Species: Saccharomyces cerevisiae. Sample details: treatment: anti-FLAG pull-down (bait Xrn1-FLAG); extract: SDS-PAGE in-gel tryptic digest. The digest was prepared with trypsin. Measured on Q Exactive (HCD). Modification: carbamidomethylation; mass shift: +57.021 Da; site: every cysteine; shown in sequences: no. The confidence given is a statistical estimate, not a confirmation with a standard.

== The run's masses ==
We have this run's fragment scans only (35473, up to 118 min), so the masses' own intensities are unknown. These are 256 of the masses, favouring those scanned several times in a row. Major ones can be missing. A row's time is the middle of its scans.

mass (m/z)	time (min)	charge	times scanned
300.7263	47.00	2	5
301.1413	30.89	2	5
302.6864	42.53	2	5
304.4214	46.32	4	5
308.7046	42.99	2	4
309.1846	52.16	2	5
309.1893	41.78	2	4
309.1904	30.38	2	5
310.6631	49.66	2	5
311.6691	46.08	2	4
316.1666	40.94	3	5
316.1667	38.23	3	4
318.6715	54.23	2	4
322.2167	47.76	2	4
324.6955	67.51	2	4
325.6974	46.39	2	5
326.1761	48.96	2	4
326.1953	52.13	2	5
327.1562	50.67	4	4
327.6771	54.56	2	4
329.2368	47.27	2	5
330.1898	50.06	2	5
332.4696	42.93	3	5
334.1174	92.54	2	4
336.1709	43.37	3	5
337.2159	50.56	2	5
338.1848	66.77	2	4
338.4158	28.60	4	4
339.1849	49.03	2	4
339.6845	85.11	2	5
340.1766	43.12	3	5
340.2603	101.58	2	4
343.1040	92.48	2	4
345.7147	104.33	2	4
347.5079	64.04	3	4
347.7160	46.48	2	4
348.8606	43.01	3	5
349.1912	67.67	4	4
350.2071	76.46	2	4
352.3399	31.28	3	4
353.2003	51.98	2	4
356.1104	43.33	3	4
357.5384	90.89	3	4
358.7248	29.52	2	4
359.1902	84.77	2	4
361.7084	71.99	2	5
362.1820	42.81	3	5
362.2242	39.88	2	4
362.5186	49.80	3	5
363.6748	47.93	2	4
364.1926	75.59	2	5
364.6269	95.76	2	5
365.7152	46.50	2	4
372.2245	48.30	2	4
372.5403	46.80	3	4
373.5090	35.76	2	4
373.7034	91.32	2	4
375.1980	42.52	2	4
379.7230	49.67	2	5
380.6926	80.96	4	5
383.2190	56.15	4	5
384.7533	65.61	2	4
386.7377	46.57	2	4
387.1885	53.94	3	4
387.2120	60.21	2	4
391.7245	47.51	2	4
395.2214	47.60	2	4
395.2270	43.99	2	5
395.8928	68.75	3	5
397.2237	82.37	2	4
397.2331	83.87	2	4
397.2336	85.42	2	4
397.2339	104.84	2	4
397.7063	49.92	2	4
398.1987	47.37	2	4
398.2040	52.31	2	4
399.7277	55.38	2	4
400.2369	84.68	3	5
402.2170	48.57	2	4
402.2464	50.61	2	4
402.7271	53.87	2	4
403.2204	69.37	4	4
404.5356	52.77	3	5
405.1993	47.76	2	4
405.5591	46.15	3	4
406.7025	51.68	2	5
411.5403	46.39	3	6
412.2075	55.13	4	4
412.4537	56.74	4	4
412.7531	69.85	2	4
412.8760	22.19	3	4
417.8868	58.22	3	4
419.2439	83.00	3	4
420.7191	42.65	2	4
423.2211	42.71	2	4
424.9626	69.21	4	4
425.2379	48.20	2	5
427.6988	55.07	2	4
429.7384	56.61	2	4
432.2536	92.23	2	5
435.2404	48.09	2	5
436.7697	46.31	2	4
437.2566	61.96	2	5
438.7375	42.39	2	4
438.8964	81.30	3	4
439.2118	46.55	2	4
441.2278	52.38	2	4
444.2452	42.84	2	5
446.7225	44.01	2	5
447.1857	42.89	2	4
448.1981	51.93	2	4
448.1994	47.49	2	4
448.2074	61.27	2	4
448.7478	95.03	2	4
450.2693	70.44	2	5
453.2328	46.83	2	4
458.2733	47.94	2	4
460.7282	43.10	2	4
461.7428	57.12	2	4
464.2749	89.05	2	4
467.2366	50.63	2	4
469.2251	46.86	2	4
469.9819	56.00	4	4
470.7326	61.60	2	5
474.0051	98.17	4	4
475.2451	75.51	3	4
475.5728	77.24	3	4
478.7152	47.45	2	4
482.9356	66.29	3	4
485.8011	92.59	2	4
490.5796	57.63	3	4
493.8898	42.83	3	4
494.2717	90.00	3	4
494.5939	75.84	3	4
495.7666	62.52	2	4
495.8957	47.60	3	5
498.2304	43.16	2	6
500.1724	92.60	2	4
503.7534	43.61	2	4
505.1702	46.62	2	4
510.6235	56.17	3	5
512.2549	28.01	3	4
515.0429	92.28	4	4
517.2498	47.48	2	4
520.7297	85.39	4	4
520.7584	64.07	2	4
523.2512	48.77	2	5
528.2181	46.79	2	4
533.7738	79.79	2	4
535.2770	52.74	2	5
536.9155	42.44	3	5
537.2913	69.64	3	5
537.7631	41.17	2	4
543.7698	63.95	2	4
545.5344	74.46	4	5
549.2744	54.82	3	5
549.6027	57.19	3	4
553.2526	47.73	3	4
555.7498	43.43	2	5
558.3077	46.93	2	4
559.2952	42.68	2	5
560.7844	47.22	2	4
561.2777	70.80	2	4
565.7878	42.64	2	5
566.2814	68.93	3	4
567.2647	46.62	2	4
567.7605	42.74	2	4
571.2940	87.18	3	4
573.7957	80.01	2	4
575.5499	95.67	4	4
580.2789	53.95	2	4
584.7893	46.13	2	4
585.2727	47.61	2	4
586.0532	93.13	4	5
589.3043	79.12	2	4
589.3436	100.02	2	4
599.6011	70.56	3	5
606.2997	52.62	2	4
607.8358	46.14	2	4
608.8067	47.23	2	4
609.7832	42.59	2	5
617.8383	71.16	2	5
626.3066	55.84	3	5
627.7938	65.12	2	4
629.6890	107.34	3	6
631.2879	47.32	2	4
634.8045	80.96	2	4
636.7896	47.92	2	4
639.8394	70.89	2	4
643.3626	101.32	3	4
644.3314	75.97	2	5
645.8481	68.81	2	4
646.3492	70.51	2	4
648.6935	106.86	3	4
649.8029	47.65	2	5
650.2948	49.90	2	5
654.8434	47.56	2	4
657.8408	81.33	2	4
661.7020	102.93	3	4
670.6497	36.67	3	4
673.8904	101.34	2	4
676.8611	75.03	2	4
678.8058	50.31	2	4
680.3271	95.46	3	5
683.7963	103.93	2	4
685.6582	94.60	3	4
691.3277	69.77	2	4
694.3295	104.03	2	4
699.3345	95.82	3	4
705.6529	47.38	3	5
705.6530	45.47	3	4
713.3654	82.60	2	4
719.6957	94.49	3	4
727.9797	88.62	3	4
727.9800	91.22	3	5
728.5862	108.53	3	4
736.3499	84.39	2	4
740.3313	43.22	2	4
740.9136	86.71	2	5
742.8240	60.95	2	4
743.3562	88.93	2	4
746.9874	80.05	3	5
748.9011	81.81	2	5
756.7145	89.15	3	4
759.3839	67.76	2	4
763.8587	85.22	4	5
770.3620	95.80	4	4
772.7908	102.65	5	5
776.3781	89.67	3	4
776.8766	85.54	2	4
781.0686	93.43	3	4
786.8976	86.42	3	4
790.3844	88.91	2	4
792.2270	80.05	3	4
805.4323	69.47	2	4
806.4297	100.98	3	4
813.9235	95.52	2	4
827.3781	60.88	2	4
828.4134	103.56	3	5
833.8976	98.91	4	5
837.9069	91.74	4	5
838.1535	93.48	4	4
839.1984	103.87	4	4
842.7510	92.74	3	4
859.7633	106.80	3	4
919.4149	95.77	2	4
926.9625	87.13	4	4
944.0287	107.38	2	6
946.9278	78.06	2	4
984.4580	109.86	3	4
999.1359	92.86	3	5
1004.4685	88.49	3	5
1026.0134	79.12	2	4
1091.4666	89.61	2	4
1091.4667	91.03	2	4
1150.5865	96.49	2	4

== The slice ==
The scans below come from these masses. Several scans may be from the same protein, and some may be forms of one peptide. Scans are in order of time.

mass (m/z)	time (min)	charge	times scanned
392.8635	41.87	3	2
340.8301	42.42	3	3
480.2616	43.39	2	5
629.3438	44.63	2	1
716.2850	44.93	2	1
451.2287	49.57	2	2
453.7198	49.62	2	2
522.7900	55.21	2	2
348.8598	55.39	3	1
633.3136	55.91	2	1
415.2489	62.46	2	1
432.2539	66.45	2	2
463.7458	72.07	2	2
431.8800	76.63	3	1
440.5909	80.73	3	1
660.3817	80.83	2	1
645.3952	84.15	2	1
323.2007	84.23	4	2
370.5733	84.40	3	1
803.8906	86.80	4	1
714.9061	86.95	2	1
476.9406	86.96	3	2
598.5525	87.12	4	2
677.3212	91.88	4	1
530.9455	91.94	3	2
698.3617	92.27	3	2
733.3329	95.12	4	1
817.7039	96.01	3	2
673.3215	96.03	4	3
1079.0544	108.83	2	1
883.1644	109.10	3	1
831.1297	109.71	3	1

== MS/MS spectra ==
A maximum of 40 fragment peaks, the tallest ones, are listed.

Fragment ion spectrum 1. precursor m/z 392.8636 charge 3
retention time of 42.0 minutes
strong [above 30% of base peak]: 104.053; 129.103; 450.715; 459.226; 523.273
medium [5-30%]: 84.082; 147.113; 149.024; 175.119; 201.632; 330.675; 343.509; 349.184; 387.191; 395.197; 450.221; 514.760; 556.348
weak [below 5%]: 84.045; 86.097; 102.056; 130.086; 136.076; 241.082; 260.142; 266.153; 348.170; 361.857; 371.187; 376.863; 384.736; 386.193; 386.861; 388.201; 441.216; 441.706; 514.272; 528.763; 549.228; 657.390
Shortlist: {"MKQEEEARR": "99%"}
Fragment ions: 84.045 imm. E-H2O | 84.082 imm. K-NH3 | 102.056 imm. E | 104.053 imm. M | 175.119 y1 | 201.632 y3^2+ | 260.142 b2 | 266.153 y4^2+ | 330.675 y5^2+ | 349.184 y8^3+ | 386.193 y6-H2O^2+ | 386.861 prec-H2O^3+ | 387.191 prec-NH3^3+ | 388.201 b3 | 395.197 y6^2+ | 450.221 y7-H2O^2+ | 450.715 y7-NH3^2+ | 459.226 y7^2+ | 514.272 y4-NH3 | 514.760 y8-NH3^2+ | 523.273 y8^2+

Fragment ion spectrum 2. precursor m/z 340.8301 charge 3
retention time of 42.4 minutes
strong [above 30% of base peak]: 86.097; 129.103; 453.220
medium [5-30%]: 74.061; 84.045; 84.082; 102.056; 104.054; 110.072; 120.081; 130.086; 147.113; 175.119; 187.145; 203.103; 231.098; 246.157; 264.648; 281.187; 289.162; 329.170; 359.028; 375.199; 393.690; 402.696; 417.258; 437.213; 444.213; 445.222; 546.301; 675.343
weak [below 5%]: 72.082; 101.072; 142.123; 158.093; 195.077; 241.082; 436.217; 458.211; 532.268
Shortlist: {"MKQEEEAR": "90%"}
Fragment ions: 84.045 imm. E-H2O | 84.082 imm. K-NH3 | 101.072 imm. Q | 102.056 imm. E | 104.054 imm. M | 158.093 y1-NH3 | 175.119 y1 | 246.157 y2 | 375.199 y3 | 436.217 y7-H2O^2+ | 445.222 y7^2+

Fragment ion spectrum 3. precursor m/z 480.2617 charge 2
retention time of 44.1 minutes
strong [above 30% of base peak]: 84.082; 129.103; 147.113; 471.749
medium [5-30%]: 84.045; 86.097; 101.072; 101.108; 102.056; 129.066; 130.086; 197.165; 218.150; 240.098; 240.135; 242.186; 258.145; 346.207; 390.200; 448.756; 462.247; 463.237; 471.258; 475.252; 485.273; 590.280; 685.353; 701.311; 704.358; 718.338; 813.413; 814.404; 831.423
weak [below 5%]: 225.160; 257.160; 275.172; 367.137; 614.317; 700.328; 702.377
Shortlist: {"KLQDEAQK": "99%"}
Fragment ions: 84.045 imm. E-H2O | 84.082 imm. K-NH3 | 86.097 imm. L/I | 101.072 imm. Q | 101.108 a1 | 102.056 imm. E | 129.103 y1-H2O | 130.086 y1-NH3 | 147.113 y1 | 225.160 b2-NH3 | 242.186 b2 | 257.160 y2-H2O | 258.145 y2-NH3 | 275.172 y2 | 346.207 y3 | 471.258 prec-H2O^2+ | 471.749 prec-NH3^2+ | 475.252 y4 | 485.273 b4 | 590.280 y5 | 614.317 b5 | 685.353 b6 | 700.328 y6-H2O | 701.311 y6-NH3 | 718.338 y6 | 813.413 b7 | 831.423 y7

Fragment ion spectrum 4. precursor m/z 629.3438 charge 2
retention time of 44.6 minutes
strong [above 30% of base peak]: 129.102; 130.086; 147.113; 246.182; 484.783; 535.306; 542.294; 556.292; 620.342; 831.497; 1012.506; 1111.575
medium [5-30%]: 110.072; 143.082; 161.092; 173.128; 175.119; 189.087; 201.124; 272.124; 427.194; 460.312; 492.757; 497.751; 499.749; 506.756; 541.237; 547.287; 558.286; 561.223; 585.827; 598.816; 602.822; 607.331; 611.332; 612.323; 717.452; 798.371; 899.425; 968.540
Shortlist: {"STTHNKETLVK": "99%"}
Fragment ions: 110.072 imm. H | 129.102 y1-H2O | 130.086 y1-NH3 | 147.113 y1 | 161.092 a2 | 189.087 b2 | 246.182 y2 | 272.124 b3-H2O | 427.194 b4 | 460.312 y4 | 484.783 y8^2+ | 497.751 b9-H2O^2+ | 506.756 b9^2+ | 535.306 y9^2+ | 541.237 b5 | 547.287 b10-H2O^2+ | 556.292 b10^2+ | 585.827 y10^2+ | 620.342 prec-H2O^2+ | 717.452 y6 | 798.371 b7 | 831.497 y7 | 899.425 b8 | 1012.506 b9 | 1111.575 b10

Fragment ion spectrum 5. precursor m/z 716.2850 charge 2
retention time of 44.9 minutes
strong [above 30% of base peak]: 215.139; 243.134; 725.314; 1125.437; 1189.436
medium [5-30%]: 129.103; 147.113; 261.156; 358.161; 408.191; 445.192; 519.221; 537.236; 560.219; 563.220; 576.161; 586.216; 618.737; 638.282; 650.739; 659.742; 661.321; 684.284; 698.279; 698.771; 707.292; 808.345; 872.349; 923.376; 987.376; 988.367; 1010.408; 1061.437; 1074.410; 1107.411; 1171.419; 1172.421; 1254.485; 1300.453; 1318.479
Shortlist: {"IEDSDM(+15.99)STEM(+15.99)NK": "99%"}
Fragment ions: 129.103 y1-H2O | 147.113 y1 | 215.139 a2 | 243.134 b2 | 261.156 y2 | 358.161 b3 | 408.191 y3 | 445.192 b4 | 519.221 y4-H2O | 537.236 y4 | 560.219 b5 | 586.216 y10-H2O^2+ | 638.282 y5 | 650.739 y11-H2O^2+ | 659.742 y11^2+ | 684.284 prec-CH4SO^2+ | 725.314 y6 | 872.349 y7 | 923.376 y8-CH4SO | 987.376 y8 | 1010.408 y9-CH4SO | 1074.410 y9 | 1107.411 b10-CH4SO | 1125.437 y10-CH4SO | 1171.419 b10 | 1172.421 b10 iso1 | 1189.436 y10 | 1254.485 y11-CH4SO | 1318.479 y11

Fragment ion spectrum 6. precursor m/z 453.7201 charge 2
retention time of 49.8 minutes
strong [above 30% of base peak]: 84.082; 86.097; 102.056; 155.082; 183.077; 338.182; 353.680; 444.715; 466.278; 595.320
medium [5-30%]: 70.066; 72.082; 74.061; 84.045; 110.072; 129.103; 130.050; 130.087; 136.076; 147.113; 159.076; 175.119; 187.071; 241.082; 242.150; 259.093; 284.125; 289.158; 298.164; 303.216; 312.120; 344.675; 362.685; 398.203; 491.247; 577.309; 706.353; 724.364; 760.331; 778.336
Shortlist: {"(-17.03)-QAEEYRK": "99%"}
Fragment ions: 84.045 a1 | 84.082 imm. K-NH3 | 102.056 imm. E | 129.103 y1-H2O | 130.087 y1-NH3 | 136.076 imm. Y | 147.113 y1 | 155.082 a2 | 183.077 b2 | 241.082 int. EE-H2O | 259.093 int. EE | 284.125 a3 | 289.158 y4-H2O^2+ | 298.164 y4^2+ | 303.216 y2 | 312.120 b3 | 353.680 y5-H2O^2+ | 362.685 y5^2+ | 398.203 y6^2+ | 444.715 prec-H2O^2+ | 466.278 y3 | 577.309 y4-H2O | 595.320 y4 | 706.353 y5-H2O | 724.364 y5 | 760.331 b6

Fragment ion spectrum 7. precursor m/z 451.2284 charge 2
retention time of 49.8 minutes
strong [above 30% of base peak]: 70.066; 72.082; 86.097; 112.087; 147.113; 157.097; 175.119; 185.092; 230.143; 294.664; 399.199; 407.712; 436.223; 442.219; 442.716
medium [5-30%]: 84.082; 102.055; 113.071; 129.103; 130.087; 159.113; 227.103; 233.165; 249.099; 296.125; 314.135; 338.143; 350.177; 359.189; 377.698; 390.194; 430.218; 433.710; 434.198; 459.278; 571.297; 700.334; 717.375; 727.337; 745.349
Shortlist: {"SPEERQR": "98%"}
Fragment ions: 70.066 imm. P | 102.055 imm. E | 112.087 imm. R-NH3 | 157.097 a2 | 175.119 y1 | 185.092 b2 | 227.103 int. PE | 294.664 y4^2+ | 296.125 b3-H2O | 314.135 b3 | 350.177 y5-H2O^2+ | 359.189 y5^2+ | 399.199 y6-NH3^2+ | 407.712 y6^2+ | 442.219 prec-H2O^2+ | 442.716 prec-NH3^2+ | 459.278 y3 | 571.297 y4-NH3 | 700.334 y5-NH3 | 727.337 b6

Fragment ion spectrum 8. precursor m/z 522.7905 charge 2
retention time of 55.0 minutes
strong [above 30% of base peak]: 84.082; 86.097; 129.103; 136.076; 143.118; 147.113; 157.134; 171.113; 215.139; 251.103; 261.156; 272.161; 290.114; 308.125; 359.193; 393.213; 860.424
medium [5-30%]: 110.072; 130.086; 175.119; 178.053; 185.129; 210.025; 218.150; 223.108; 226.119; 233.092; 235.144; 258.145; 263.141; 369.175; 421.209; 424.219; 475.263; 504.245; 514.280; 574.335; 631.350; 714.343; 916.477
Shortlist: {"KNEDNLLAK": "99%"}
Fragment ions: 84.082 imm. K-NH3 | 86.097 imm. L/I | 129.103 y1-H2O | 130.086 y1-NH3 | 147.113 y1 | 218.150 y2 | 226.119 b2-NH3 | 393.213 y7-NH3^2+ | 514.280 prec-NH3^2+ | 714.343 b6 | 916.477 y8

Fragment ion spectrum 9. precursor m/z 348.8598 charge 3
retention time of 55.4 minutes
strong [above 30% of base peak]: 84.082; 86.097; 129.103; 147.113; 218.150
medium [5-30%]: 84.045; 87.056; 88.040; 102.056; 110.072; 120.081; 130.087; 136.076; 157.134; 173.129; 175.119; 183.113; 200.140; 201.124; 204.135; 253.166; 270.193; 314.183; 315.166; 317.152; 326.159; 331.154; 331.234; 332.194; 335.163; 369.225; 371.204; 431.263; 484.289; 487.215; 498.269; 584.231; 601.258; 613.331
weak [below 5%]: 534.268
Shortlist: {"KNEDNLLAK": "99%"}
Fragment ions: 84.045 imm. E-H2O | 84.082 imm. K-NH3 | 86.097 imm. L/I | 87.056 imm. N | 88.040 imm. D | 102.056 imm. E | 129.103 y1-H2O | 130.087 y1-NH3 | 147.113 y1 | 200.140 y2-H2O | 201.124 y2-NH3 | 218.150 y2 | 331.234 y3 | 487.215 b4 | 584.231 b5-NH3 | 601.258 b5

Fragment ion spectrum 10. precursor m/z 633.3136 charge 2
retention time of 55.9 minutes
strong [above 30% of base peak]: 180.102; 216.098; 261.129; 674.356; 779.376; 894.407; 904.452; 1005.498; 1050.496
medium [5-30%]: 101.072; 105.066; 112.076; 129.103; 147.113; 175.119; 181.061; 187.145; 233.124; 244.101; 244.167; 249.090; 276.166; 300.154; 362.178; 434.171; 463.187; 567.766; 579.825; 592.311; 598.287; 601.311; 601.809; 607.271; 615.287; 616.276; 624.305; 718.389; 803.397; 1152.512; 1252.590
Shortlist: {"IM(+15.99)TTESNNLAR": "99%"}
Fragment ions: 175.119 y1 | 261.129 b2 | 362.178 b3 | 567.766 y10-H2O^2+ | 601.311 prec-CH4SO^2+ | 601.809 prec-CH4SO^2+ iso1 | 624.305 prec-H2O^2+ | 674.356 y6 | 803.397 y7 | 904.452 y8 | 1005.498 y9 | 1152.512 y10

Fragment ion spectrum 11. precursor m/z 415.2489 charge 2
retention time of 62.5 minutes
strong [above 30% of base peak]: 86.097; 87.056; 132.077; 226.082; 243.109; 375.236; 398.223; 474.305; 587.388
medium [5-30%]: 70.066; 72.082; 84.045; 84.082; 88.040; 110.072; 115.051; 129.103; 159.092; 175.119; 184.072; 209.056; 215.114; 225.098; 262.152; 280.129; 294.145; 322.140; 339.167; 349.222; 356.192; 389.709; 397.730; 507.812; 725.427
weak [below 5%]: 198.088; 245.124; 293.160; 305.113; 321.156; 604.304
Shortlist: {"NQLVISR": "99%"}
Fragment ions: 72.082 imm. V | 84.045 imm. Q-NH3 | 86.097 imm. L/I | 87.056 a1 | 175.119 y1 | 215.114 a2 | 225.098 b2-H2O | 226.082 b2-NH3 | 243.109 b2 | 245.124 y2-NH3 | 262.152 y2 | 339.167 b3-NH3 | 349.222 y6-H2O^2+ | 356.192 b3 | 375.236 y3 | 474.305 y4 | 587.388 y5

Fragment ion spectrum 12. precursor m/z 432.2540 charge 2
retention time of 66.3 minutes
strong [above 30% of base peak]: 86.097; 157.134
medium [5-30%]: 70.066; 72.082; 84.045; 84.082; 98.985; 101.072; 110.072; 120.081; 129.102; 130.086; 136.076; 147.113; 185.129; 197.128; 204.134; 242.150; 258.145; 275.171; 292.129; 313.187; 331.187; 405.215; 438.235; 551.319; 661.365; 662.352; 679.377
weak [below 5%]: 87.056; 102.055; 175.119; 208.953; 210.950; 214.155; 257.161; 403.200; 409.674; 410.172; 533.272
Shortlist: {"AIQLYQK": "99%"}
Fragment ions: 84.045 imm. Q-NH3 | 84.082 imm. K-NH3 | 86.097 imm. L/I | 101.072 imm. Q | 129.102 y1-H2O | 130.086 y1-NH3 | 136.076 imm. Y | 147.113 y1 | 157.134 a2 | 185.129 b2 | 214.155 int. IQ-CO | 242.150 int. IQ | 257.161 y2-H2O | 258.145 y2-NH3 | 275.171 y2 | 292.129 int. YQ | 313.187 b3 | 405.215 int. QLY | 438.235 y3 | 533.272 int. QLYQ | 551.319 y4 | 662.352 y5-NH3 | 679.377 y5

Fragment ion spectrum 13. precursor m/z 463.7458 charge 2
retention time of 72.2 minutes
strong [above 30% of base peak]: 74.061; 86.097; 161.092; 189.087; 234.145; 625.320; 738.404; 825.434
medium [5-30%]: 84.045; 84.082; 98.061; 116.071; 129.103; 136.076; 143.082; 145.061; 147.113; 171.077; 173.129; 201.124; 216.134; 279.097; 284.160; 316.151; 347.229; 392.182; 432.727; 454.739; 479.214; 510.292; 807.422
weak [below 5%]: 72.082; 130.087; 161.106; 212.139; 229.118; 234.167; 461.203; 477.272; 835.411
Shortlist: {"TSLDYLSK": "99%"}
Fragment ions: 74.061 a1 | 84.082 imm. K-NH3 | 86.097 imm. L/I | 129.103 y1-H2O | 130.087 y1-NH3 | 136.076 imm. Y | 147.113 y1 | 161.092 a2 | 171.077 b2-H2O | 173.129 int. SL-CO | 189.087 b2 | 201.124 int. SL | 216.134 y2-H2O | 229.118 int. LD | 234.145 y2 | 279.097 int. DY | 284.160 b3-H2O | 316.151 int. SLD | 347.229 y3 | 392.182 int. LDY | 454.739 prec-H2O^2+ | 479.214 int. SLDY | 510.292 y4 | 625.320 y5 | 738.404 y6 | 807.422 y7-H2O | 825.434 y7

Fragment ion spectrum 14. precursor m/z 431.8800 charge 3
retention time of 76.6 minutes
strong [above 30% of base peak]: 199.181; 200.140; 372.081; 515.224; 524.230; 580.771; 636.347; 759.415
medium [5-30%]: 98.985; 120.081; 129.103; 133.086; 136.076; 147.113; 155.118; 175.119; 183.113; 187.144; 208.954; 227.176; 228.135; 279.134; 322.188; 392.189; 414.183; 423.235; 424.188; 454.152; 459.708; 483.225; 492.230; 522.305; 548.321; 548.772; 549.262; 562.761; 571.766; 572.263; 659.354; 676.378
Shortlist: unidentified

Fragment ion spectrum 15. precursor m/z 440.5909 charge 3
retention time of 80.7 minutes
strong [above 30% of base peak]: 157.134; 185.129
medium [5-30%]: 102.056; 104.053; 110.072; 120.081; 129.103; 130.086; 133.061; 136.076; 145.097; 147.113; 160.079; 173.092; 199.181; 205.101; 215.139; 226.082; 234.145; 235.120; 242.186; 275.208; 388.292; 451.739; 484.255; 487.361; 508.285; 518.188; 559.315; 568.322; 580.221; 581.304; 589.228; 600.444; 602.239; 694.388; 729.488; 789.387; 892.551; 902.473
Shortlist: {"AIENYELVLKK": "99%"}
Fragment ions: 102.056 imm. E | 129.103 y1-H2O | 130.086 y1-NH3 | 136.076 imm. Y | 147.113 y1 | 157.134 a2 | 185.129 b2 | 242.186 int. LK | 275.208 y2 | 388.292 y3 | 487.361 y4 | 559.315 y9-H2O^2+ | 568.322 y9^2+ | 600.444 y5 | 729.488 y6 | 892.551 y7

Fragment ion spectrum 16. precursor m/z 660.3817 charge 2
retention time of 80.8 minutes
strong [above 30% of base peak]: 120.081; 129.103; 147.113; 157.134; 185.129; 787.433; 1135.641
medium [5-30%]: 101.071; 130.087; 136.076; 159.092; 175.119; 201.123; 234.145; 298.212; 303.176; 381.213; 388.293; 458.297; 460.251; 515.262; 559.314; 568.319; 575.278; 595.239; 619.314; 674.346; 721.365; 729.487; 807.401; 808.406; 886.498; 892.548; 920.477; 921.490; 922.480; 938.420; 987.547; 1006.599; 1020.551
Same neutral mass as scan 15, at another charge and at about the same time. Recurring here: scan 15's b2, y1, y3, y6, y7 and y9^2+.
Shortlist: {"AIENYELVLKK": "99%"}
Fragment ions: 129.103 y1-H2O | 130.087 y1-NH3 | 136.076 imm. Y | 147.113 y1 | 157.134 a2 | 185.129 b2 | 388.293 y3 | 559.314 y9-H2O^2+ | 568.319 y9^2+ | 729.487 y6 | 892.548 y7 | 1006.599 y8 | 1135.641 y9

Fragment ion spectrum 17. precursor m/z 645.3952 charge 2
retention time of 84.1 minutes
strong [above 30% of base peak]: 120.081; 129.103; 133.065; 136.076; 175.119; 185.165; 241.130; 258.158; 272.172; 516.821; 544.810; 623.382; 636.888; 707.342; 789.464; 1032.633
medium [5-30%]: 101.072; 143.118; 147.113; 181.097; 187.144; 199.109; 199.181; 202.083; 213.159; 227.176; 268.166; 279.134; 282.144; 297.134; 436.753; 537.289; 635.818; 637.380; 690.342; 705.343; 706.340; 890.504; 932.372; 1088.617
Shortlist: {"TRPHILNLLGR": "60%"}
Fragment ions: 175.119 y1 | 241.130 b2-NH3 | 258.158 b2 | 516.821 y9^2+ | 636.888 prec-NH3^2+ | 1032.633 y9

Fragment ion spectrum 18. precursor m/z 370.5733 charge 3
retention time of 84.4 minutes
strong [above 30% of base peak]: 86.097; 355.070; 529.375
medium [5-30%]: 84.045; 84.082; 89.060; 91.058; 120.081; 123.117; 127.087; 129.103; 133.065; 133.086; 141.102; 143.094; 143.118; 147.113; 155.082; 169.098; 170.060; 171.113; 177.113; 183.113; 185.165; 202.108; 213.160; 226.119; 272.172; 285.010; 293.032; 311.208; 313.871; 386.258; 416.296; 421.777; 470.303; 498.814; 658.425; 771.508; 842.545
Shortlist: {"LGPALEILRK": "99%"}
Fragment ions: 84.045 imm. E-H2O | 84.082 imm. K-NH3 | 86.097 imm. L/I | 127.087 int. GP-CO | 129.103 y1-H2O | 141.102 int. PA-CO | 143.118 a2 | 147.113 y1 | 155.082 int. GP | 169.098 int. PA | 171.113 b2 | 226.119 int. GPA | 313.871 y8^3+ | 386.258 y6^2+ | 416.296 y3 | 421.777 y7^2+ | 470.303 y8^2+ | 498.814 y9^2+ | 658.425 y5 | 771.508 y6 | 842.545 y7

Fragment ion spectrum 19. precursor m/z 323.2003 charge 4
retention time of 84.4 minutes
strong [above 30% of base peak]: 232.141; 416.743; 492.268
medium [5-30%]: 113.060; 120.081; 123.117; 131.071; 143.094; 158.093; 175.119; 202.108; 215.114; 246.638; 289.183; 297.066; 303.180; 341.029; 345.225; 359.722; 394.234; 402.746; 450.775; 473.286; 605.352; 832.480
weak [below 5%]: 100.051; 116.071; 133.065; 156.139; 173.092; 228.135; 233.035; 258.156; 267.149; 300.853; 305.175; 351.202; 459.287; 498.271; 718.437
Shortlist: {"TRPHILNLLGR": "99%"}
Fragment ions: 158.093 y1-NH3 | 175.119 y1 | 215.114 y2-NH3 | 228.135 int. LN | 232.141 y2 | 246.638 b4^2+ | 258.156 b2 | 303.180 b5^2+ | 345.225 y3 | 359.722 b6^2+ | 416.743 b7^2+ | 473.286 b8^2+ | 492.268 b4 | 605.352 b5 | 718.437 b6 | 832.480 b7

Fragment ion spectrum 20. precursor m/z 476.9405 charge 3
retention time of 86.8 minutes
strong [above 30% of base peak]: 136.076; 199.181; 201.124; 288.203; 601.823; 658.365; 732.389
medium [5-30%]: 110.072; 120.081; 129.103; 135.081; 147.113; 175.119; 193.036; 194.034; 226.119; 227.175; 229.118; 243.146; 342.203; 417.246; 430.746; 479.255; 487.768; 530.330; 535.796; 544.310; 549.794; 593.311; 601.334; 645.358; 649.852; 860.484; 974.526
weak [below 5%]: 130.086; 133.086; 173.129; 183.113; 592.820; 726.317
Shortlist: {"LLDLNKSDLEIR": "99%"}
Fragment ions: 175.119 y1 | 199.181 a2 | 201.124 int. LD-CO | 227.175 b2 | 229.118 int. LD | 243.146 int. NK | 288.203 y2 | 342.203 b3 | 417.246 y3 | 430.746 y7^2+ | 479.255 y8-NH3^2+ | 487.768 y8^2+ | 530.330 y4 | 535.796 y9-NH3^2+ | 544.310 y9^2+ | 592.820 y10-H2O^2+ | 593.311 y10-NH3^2+ | 601.823 y10^2+ | 645.358 y5 | 649.852 y11-NH3^2+ | 658.365 y11^2+ | 732.389 y6 | 860.484 y7 | 974.526 y8

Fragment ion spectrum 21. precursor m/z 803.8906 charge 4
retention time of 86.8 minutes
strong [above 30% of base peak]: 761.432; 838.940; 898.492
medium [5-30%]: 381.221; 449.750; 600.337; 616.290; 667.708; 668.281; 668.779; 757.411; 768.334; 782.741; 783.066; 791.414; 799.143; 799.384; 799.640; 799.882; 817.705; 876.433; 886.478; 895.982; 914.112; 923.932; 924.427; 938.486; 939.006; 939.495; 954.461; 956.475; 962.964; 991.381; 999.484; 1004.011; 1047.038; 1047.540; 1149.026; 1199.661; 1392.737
Shortlist: {"TNEKNDCEKSESIYSQVTSLHPAYIAAR selected as M+1": "90%"}
Fragment ions: 381.221 y7^2+ | 449.750 y8^2+ | 600.337 y11^2+ | 668.281 b11^2+ | 668.779 b11^2+ iso1 | 757.411 y14^2+ | 761.432 y7 | 768.334 b13^2+ | 799.143 prec-H2O^4+ | 799.384 prec-NH3^4+ | 799.640 prec-NH3^4+ iso1 | 817.705 b21^3+ | 838.940 y15^2+ | 886.478 y16-H2O^2+ | 898.492 y8 | 939.006 y17^2+ | 956.475 y25^3+ | 991.381 b8 | 999.484 y26^3+ | 1047.038 y19^2+ | 1047.540 y19^2+ iso1 | 1149.026 b20-NH3^2+ | 1199.661 y11

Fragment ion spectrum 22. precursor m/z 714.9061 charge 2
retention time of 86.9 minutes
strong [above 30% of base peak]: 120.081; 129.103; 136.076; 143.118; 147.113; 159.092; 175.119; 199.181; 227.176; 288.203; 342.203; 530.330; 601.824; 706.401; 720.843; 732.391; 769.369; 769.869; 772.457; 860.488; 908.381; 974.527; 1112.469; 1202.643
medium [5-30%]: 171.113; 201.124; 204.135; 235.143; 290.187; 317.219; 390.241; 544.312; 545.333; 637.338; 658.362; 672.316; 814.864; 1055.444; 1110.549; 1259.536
The same neutral mass as scan 20, at another charge and at about the same time. The peaks in common include that scan's y2, y4, y6, y7, y8, y9^2+, y10^2+ and y11^2+.
Shortlist: {"LLDLNKSDLEIR": "99%"}
Fragment ions: 175.119 y1 | 199.181 a2 | 227.176 b2 | 288.203 y2 | 342.203 b3 | 530.330 y4 | 544.312 y9^2+ | 601.824 y10^2+ | 658.362 y11^2+ | 706.401 prec-NH3^2+ | 732.391 y6 | 860.488 y7 | 974.527 y8 | 1202.643 y10

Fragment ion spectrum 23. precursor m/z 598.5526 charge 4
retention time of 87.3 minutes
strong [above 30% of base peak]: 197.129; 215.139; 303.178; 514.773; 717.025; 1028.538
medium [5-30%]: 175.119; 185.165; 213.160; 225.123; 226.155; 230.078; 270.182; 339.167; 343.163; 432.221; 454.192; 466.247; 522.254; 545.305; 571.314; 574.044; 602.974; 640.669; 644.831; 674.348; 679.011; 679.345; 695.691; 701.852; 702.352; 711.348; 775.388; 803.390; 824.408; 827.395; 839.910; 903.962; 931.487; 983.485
Shortlist: {"ELNDLKEFNM(+15.99)IPKEELEQR": "99%"}
Fragment ions: 175.119 y1 | 215.139 a2 | 225.123 b2-H2O | 226.155 int. PK | 230.078 int. ND | 303.178 y2 | 339.167 b3-H2O | 343.163 int. LND | 432.221 y3 | 454.192 b4-H2O | 466.247 y7^2+ | 514.773 y8^2+ | 545.305 y4 | 571.314 y9^2+ | 602.974 y14^3+ | 640.669 y15^3+ | 644.831 y10^2+ | 674.348 y5 | 679.011 y16^3+ | 679.345 y16^3+ iso1 | 701.852 y11^2+ | 702.352 y11^2+ iso1 | 717.025 y17^3+ | 775.388 y12^2+ | 803.390 y6 | 824.408 b7-H2O | 839.910 y13^2+ | 903.962 y14^2+ | 931.487 y7 | 1028.538 y8

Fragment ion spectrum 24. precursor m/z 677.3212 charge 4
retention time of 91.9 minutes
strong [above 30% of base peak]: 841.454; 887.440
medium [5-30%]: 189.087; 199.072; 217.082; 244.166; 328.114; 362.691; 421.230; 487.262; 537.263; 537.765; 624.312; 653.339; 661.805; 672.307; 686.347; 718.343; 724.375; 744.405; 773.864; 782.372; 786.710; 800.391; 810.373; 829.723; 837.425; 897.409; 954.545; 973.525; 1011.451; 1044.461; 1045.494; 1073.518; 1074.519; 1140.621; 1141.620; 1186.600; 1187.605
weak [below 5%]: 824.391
Shortlist: {"VRDSLDNEDVQLNLAHCYLEM(+15.99)R": "90%"}
Fragment ions: 661.805 y10^2+ | 686.347 b6 | 718.343 y11^2+ | 773.864 y12-NH3^2+ | 782.372 y12^2+ | 800.391 b7 | 1044.461 b9

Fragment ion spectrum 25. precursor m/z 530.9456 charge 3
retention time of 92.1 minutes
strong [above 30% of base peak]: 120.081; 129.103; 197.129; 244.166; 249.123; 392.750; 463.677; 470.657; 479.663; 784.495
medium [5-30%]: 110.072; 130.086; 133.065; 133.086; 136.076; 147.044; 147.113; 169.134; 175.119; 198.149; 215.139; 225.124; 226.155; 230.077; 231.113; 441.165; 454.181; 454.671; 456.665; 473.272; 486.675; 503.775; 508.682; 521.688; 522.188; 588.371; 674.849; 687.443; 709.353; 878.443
Shortlist: {"ELNDLKEFNMIPK": "90%"}
Fragment ions: 120.081 imm. F | 129.103 y1-H2O | 130.086 y1-NH3 | 147.113 y1 | 215.139 a2 | 225.124 b2-H2O | 226.155 y2-H2O | 244.166 y2 | 503.775 y8^2+ | 674.849 y11^2+ | 878.443 y7

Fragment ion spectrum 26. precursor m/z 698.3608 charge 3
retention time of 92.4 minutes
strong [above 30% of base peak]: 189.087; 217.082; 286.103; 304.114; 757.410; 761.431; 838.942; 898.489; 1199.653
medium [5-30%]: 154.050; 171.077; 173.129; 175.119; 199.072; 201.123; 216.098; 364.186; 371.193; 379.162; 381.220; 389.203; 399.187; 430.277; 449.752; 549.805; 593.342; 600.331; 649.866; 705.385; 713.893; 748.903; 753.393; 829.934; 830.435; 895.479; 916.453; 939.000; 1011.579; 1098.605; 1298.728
Shortlist: {"SESIYSQVTSLHPAYIAAR": "99%"}
Fragment ions: 173.129 int. SI-CO | 175.119 y1 | 189.087 a2 | 199.072 b2-H2O | 201.123 int. SI | 216.098 int. SQ | 217.082 b2 | 286.103 b3-H2O | 304.114 b3 | 364.186 int. SIY | 379.162 int. YSQ | 381.220 y7^2+ | 399.187 b4-H2O | 430.277 y4 | 449.752 y8^2+ | 549.805 y10^2+ | 593.342 y5 | 600.331 y11^2+ | 649.866 y12^2+ | 705.385 y13-NH3^2+ | 713.893 y13^2+ | 748.903 y14-NH3^2+ | 757.410 y14^2+ | 761.431 y7 | 829.934 y15-H2O^2+ | 830.435 y15-NH3^2+ | 838.942 y15^2+ | 895.479 y16^2+ | 898.489 y8 | 939.000 y17^2+ | 1011.579 y9 | 1098.605 y10 | 1199.653 y11 | 1298.728 y12

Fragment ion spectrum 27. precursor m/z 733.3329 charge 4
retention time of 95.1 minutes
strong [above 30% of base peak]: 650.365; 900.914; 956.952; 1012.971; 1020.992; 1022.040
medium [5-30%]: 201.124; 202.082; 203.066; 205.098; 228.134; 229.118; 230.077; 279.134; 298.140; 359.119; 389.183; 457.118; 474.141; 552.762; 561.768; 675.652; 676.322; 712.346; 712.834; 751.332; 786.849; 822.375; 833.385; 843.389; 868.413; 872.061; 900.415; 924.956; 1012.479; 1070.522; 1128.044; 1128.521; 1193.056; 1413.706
Shortlist: {"DSLDN(+0.98)EDVQLNLAHCYLEM(+15.99)REYGK selected as M+1": "60%", "DSLDNEDVQLNLAHCYLEM(+15.99)REYGK selected as M+2": "25%"}
The extra dalton could be deamidation or an isotope peak.
Fragment ions for the first candidate: 203.066 b2 | 298.140 b3-H2O | 751.332 y11^2+ | 786.849 y12^2+ | 843.389 y13^2+ | 868.413 y14-CH4SO^2+ | 872.061 y21^3+ | 900.415 y14^2+ | 900.914 y14^2+ iso1 | 924.956 y15-CH4SO^2+ | 956.952 y15^2+ | 1012.479 y16-NH3^2+ | 1020.992 y16^2+ | 1070.522 y17^2+ | 1128.044 y18^2+

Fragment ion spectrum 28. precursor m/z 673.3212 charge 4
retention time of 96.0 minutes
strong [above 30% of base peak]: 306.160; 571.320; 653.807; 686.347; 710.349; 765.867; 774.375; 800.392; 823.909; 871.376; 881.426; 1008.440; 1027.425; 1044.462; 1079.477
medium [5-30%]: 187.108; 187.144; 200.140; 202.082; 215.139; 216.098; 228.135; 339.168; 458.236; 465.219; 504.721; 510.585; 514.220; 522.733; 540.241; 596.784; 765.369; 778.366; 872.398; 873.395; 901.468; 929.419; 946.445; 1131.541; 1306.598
Relative to scan 24, this peptide measures about 16.00 Da lighter. Recurring here: that scan's b6, b7 and b9. Moved by the same mass, divided by the ion's charge: that scan's y10^2+ to 653.807, y11^2+ to 710.349, y12^2+ to 774.375.
Shortlist: {"VRDSLDNEDVQLNLAHCYLEMR": "99%"}
Fragment ions: 200.140 int. VQ-CO | 228.135 int. VQ | 306.160 y2 | 458.236 b4 | 465.219 b8^2+ | 504.721 y7^2+ | 514.220 b9-NH3^2+ | 522.733 b9^2+ | 540.241 y8^2+ | 571.320 b5 | 596.784 y9^2+ | 653.807 y10^2+ | 686.347 b6 | 710.349 y11^2+ | 765.369 y12-H2O^2+ | 765.867 y12-NH3^2+ | 774.375 y12^2+ | 800.392 b7 | 823.909 y13^2+ | 871.376 y6 | 881.426 y14^2+ | 1008.440 y7 | 1027.425 b9-NH3 | 1044.462 b9 | 1079.477 y8 | 1306.598 y10

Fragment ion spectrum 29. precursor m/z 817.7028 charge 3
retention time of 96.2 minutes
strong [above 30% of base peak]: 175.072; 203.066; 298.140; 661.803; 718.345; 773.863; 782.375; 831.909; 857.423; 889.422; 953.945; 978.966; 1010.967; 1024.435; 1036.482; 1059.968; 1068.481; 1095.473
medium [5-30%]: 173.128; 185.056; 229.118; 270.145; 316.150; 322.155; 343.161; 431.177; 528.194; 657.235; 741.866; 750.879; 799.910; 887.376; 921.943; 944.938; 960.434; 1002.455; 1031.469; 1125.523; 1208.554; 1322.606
Compared with scan 24, this peptide measures about 255.17 Da lighter. The peaks in common include scan 24's y10^2+, y11^2+ and y12^2+. Moved by the same mass: scan 24's b6 to 431.177 (b4 here).
Shortlist: {"DSLDNEDVQLNLAHCYLEM(+15.99)R": "99%"}
Fragment ions: 175.072 a2 | 185.056 b2-H2O | 203.066 b2 | 229.118 int. LD | 298.140 b3-H2O | 316.150 b3 | 322.155 y2 | 343.161 int. LDN | 431.177 b4 | 528.194 b5-NH3 | 657.235 b6-NH3 | 661.803 y10^2+ | 718.345 y11^2+ | 773.863 b14-H2O^2+ | 782.375 y12^2+ | 799.910 y13-CH4SO^2+ | 831.909 y13^2+ | 857.423 y14-CH4SO^2+ | 887.376 y6 | 889.422 y14^2+ | 921.943 y15-CH4SO^2+ | 944.938 y15-H2O^2+ | 953.945 y15^2+ | 960.434 y7-CH4SO | 978.966 y16-CH4SO^2+ | 1002.455 y16-NH3^2+ | 1010.967 y16^2+ | 1024.435 y7 | 1031.469 y8-CH4SO | 1036.482 y17-CH4SO^2+ | 1059.968 y17-NH3^2+ | 1068.481 y17^2+ | 1095.473 y8 | 1208.554 y9 | 1322.606 y10

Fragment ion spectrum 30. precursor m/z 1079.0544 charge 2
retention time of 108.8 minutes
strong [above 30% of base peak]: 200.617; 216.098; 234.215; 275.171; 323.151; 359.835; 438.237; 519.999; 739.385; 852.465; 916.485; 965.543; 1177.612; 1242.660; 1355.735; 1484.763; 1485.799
Shortlist: {"TNESLQELNYILGMLYAGK": "99%"}
Fragment ions: 216.098 b2 | 275.171 y3 | 438.237 y4 | 739.385 y7 | 852.465 y8 | 965.543 y9 | 1242.660 y11 | 1355.735 y12 | 1484.763 y13

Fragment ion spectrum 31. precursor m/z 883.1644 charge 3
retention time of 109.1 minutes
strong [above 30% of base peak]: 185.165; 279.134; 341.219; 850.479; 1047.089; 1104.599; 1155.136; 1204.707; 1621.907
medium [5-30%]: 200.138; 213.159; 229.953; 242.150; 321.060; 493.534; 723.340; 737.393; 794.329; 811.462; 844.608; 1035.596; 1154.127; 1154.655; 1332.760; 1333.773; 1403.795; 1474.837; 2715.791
Shortlist: {"VLQVDPFNIFAAQGLAIIFAESKR": "90%"}
Fragment ions: 185.165 a2 | 213.159 b2 | 242.150 int. LQ | 341.219 b3 | 737.393 y6 | 811.462 y15^2+ | 850.479 y7 | 1047.089 y19^2+ | 1104.599 y20^2+ | 1154.127 y21^2+ | 1204.707 y11 | 1332.760 y12 | 1333.773 y12 iso1 | 1403.795 y13 | 1474.837 y14 | 1621.907 y15

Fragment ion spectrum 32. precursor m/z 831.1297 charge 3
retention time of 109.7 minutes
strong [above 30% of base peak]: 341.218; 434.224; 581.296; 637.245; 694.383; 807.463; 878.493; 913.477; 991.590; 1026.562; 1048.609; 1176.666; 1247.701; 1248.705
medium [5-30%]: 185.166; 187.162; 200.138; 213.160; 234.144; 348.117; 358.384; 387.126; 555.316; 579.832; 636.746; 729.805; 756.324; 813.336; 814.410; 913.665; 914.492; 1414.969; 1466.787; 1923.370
Compared with scan 31, the neutral mass is about 156.10 Da lighter. Shared peaks include that scan's b2 and b3. Moved by the same mass: that scan's y6 to 581.296 (y5 here), y7 to 694.383 (y6 here), y11 to 1048.609 (y10 here), y12 to 1176.666 (y11 here), y13 to 1247.701 (y12 here).
Shortlist: {"VLQVDPFNIFAAQGLAIIFAESK": "99%"}
Fragment ions: 185.166 a2 | 213.160 b2 | 234.144 y2 | 341.218 b3 | 434.224 y4 | 555.316 b5 | 579.832 y11-H2O^2+ | 581.296 y5 | 694.383 y6 | 807.463 y7 | 878.493 y8 | 913.477 b8 | 991.590 y9 | 1026.562 b9 | 1048.609 y10 | 1176.666 y11 | 1247.701 y12 | 1248.705 y12 iso1

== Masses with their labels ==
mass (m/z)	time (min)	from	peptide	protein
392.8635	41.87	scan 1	MKQEEEARR	CTR9
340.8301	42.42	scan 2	MKQEEEAR	CTR9
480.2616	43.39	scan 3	KLQDEAQK	CTR9
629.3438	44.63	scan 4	STTHNKETLVK	CTR9
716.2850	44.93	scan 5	IEDSDM(+15.99)STEM(+15.99)NK	CTR9
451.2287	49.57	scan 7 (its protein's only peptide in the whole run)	SPEERQR	SKN7 (rests on one peptide)
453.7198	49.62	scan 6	(-17.03)-QAEEYRK	CTR9
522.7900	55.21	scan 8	KNEDNLLAK	CTR9
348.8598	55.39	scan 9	KNEDNLLAK	CTR9
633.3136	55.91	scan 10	IM(+15.99)TTESNNLAR	COG8
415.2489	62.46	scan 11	NQLVISR	CTR9
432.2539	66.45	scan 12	AIQLYQK	CTR9
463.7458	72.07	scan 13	TSLDYLSK	CTR9
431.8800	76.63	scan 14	unlabelled	-
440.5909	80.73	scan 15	AIENYELVLKK	CTR9
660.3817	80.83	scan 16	AIENYELVLKK	CTR9
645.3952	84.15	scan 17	TRPHILNLLGR (uncertain)	CTR9, if the peptide is right
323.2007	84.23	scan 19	TRPHILNLLGR	CTR9
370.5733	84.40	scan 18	LGPALEILRK	CTR9
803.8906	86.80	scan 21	TNEKNDCEKSESIYSQVTSLHPAYIAAR selected as M+1	CTR9
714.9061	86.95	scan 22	LLDLNKSDLEIR	CTR9
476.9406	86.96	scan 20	LLDLNKSDLEIR	CTR9
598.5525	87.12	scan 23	ELNDLKEFNM(+15.99)IPKEELEQR	CTR9
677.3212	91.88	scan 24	VRDSLDNEDVQLNLAHCYLEM(+15.99)R	CTR9
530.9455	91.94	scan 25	ELNDLKEFNMIPK	CTR9
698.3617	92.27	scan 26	SESIYSQVTSLHPAYIAAR	CTR9
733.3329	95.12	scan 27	DSLDN(+0.98)EDVQLNLAHCYLEM(+15.99)REYGK selected as M+1 (uncertain)	CTR9
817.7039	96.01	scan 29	DSLDNEDVQLNLAHCYLEM(+15.99)R	CTR9
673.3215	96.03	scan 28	VRDSLDNEDVQLNLAHCYLEMR	CTR9
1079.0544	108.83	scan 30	TNESLQELNYILGMLYAGK	CTR9
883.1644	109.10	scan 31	VLQVDPFNIFAAQGLAIIFAESKR	CTR9
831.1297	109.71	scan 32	VLQVDPFNIFAAQGLAIIFAESK	CTR9

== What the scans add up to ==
- Scans 1, 2, 3, 4, 5, 6, 8, 9, 11, 12, 13, 15, 16, 18, 19, 20, 21, 22, 23, 24, 25, 26, 27, 28, 29, 30, 31 and 32: 24 peptides of RNA polymerase-associated protein CTR9 (CTR9, P89105). These scans cover residues 367-375, 401-419, 457-463, 480-487, 549-576, 589-612, 631-641, 683-760, 766-776, 862-880, 928-936 and 942-955 of its 1077 residues. Scan 17 may belong here too.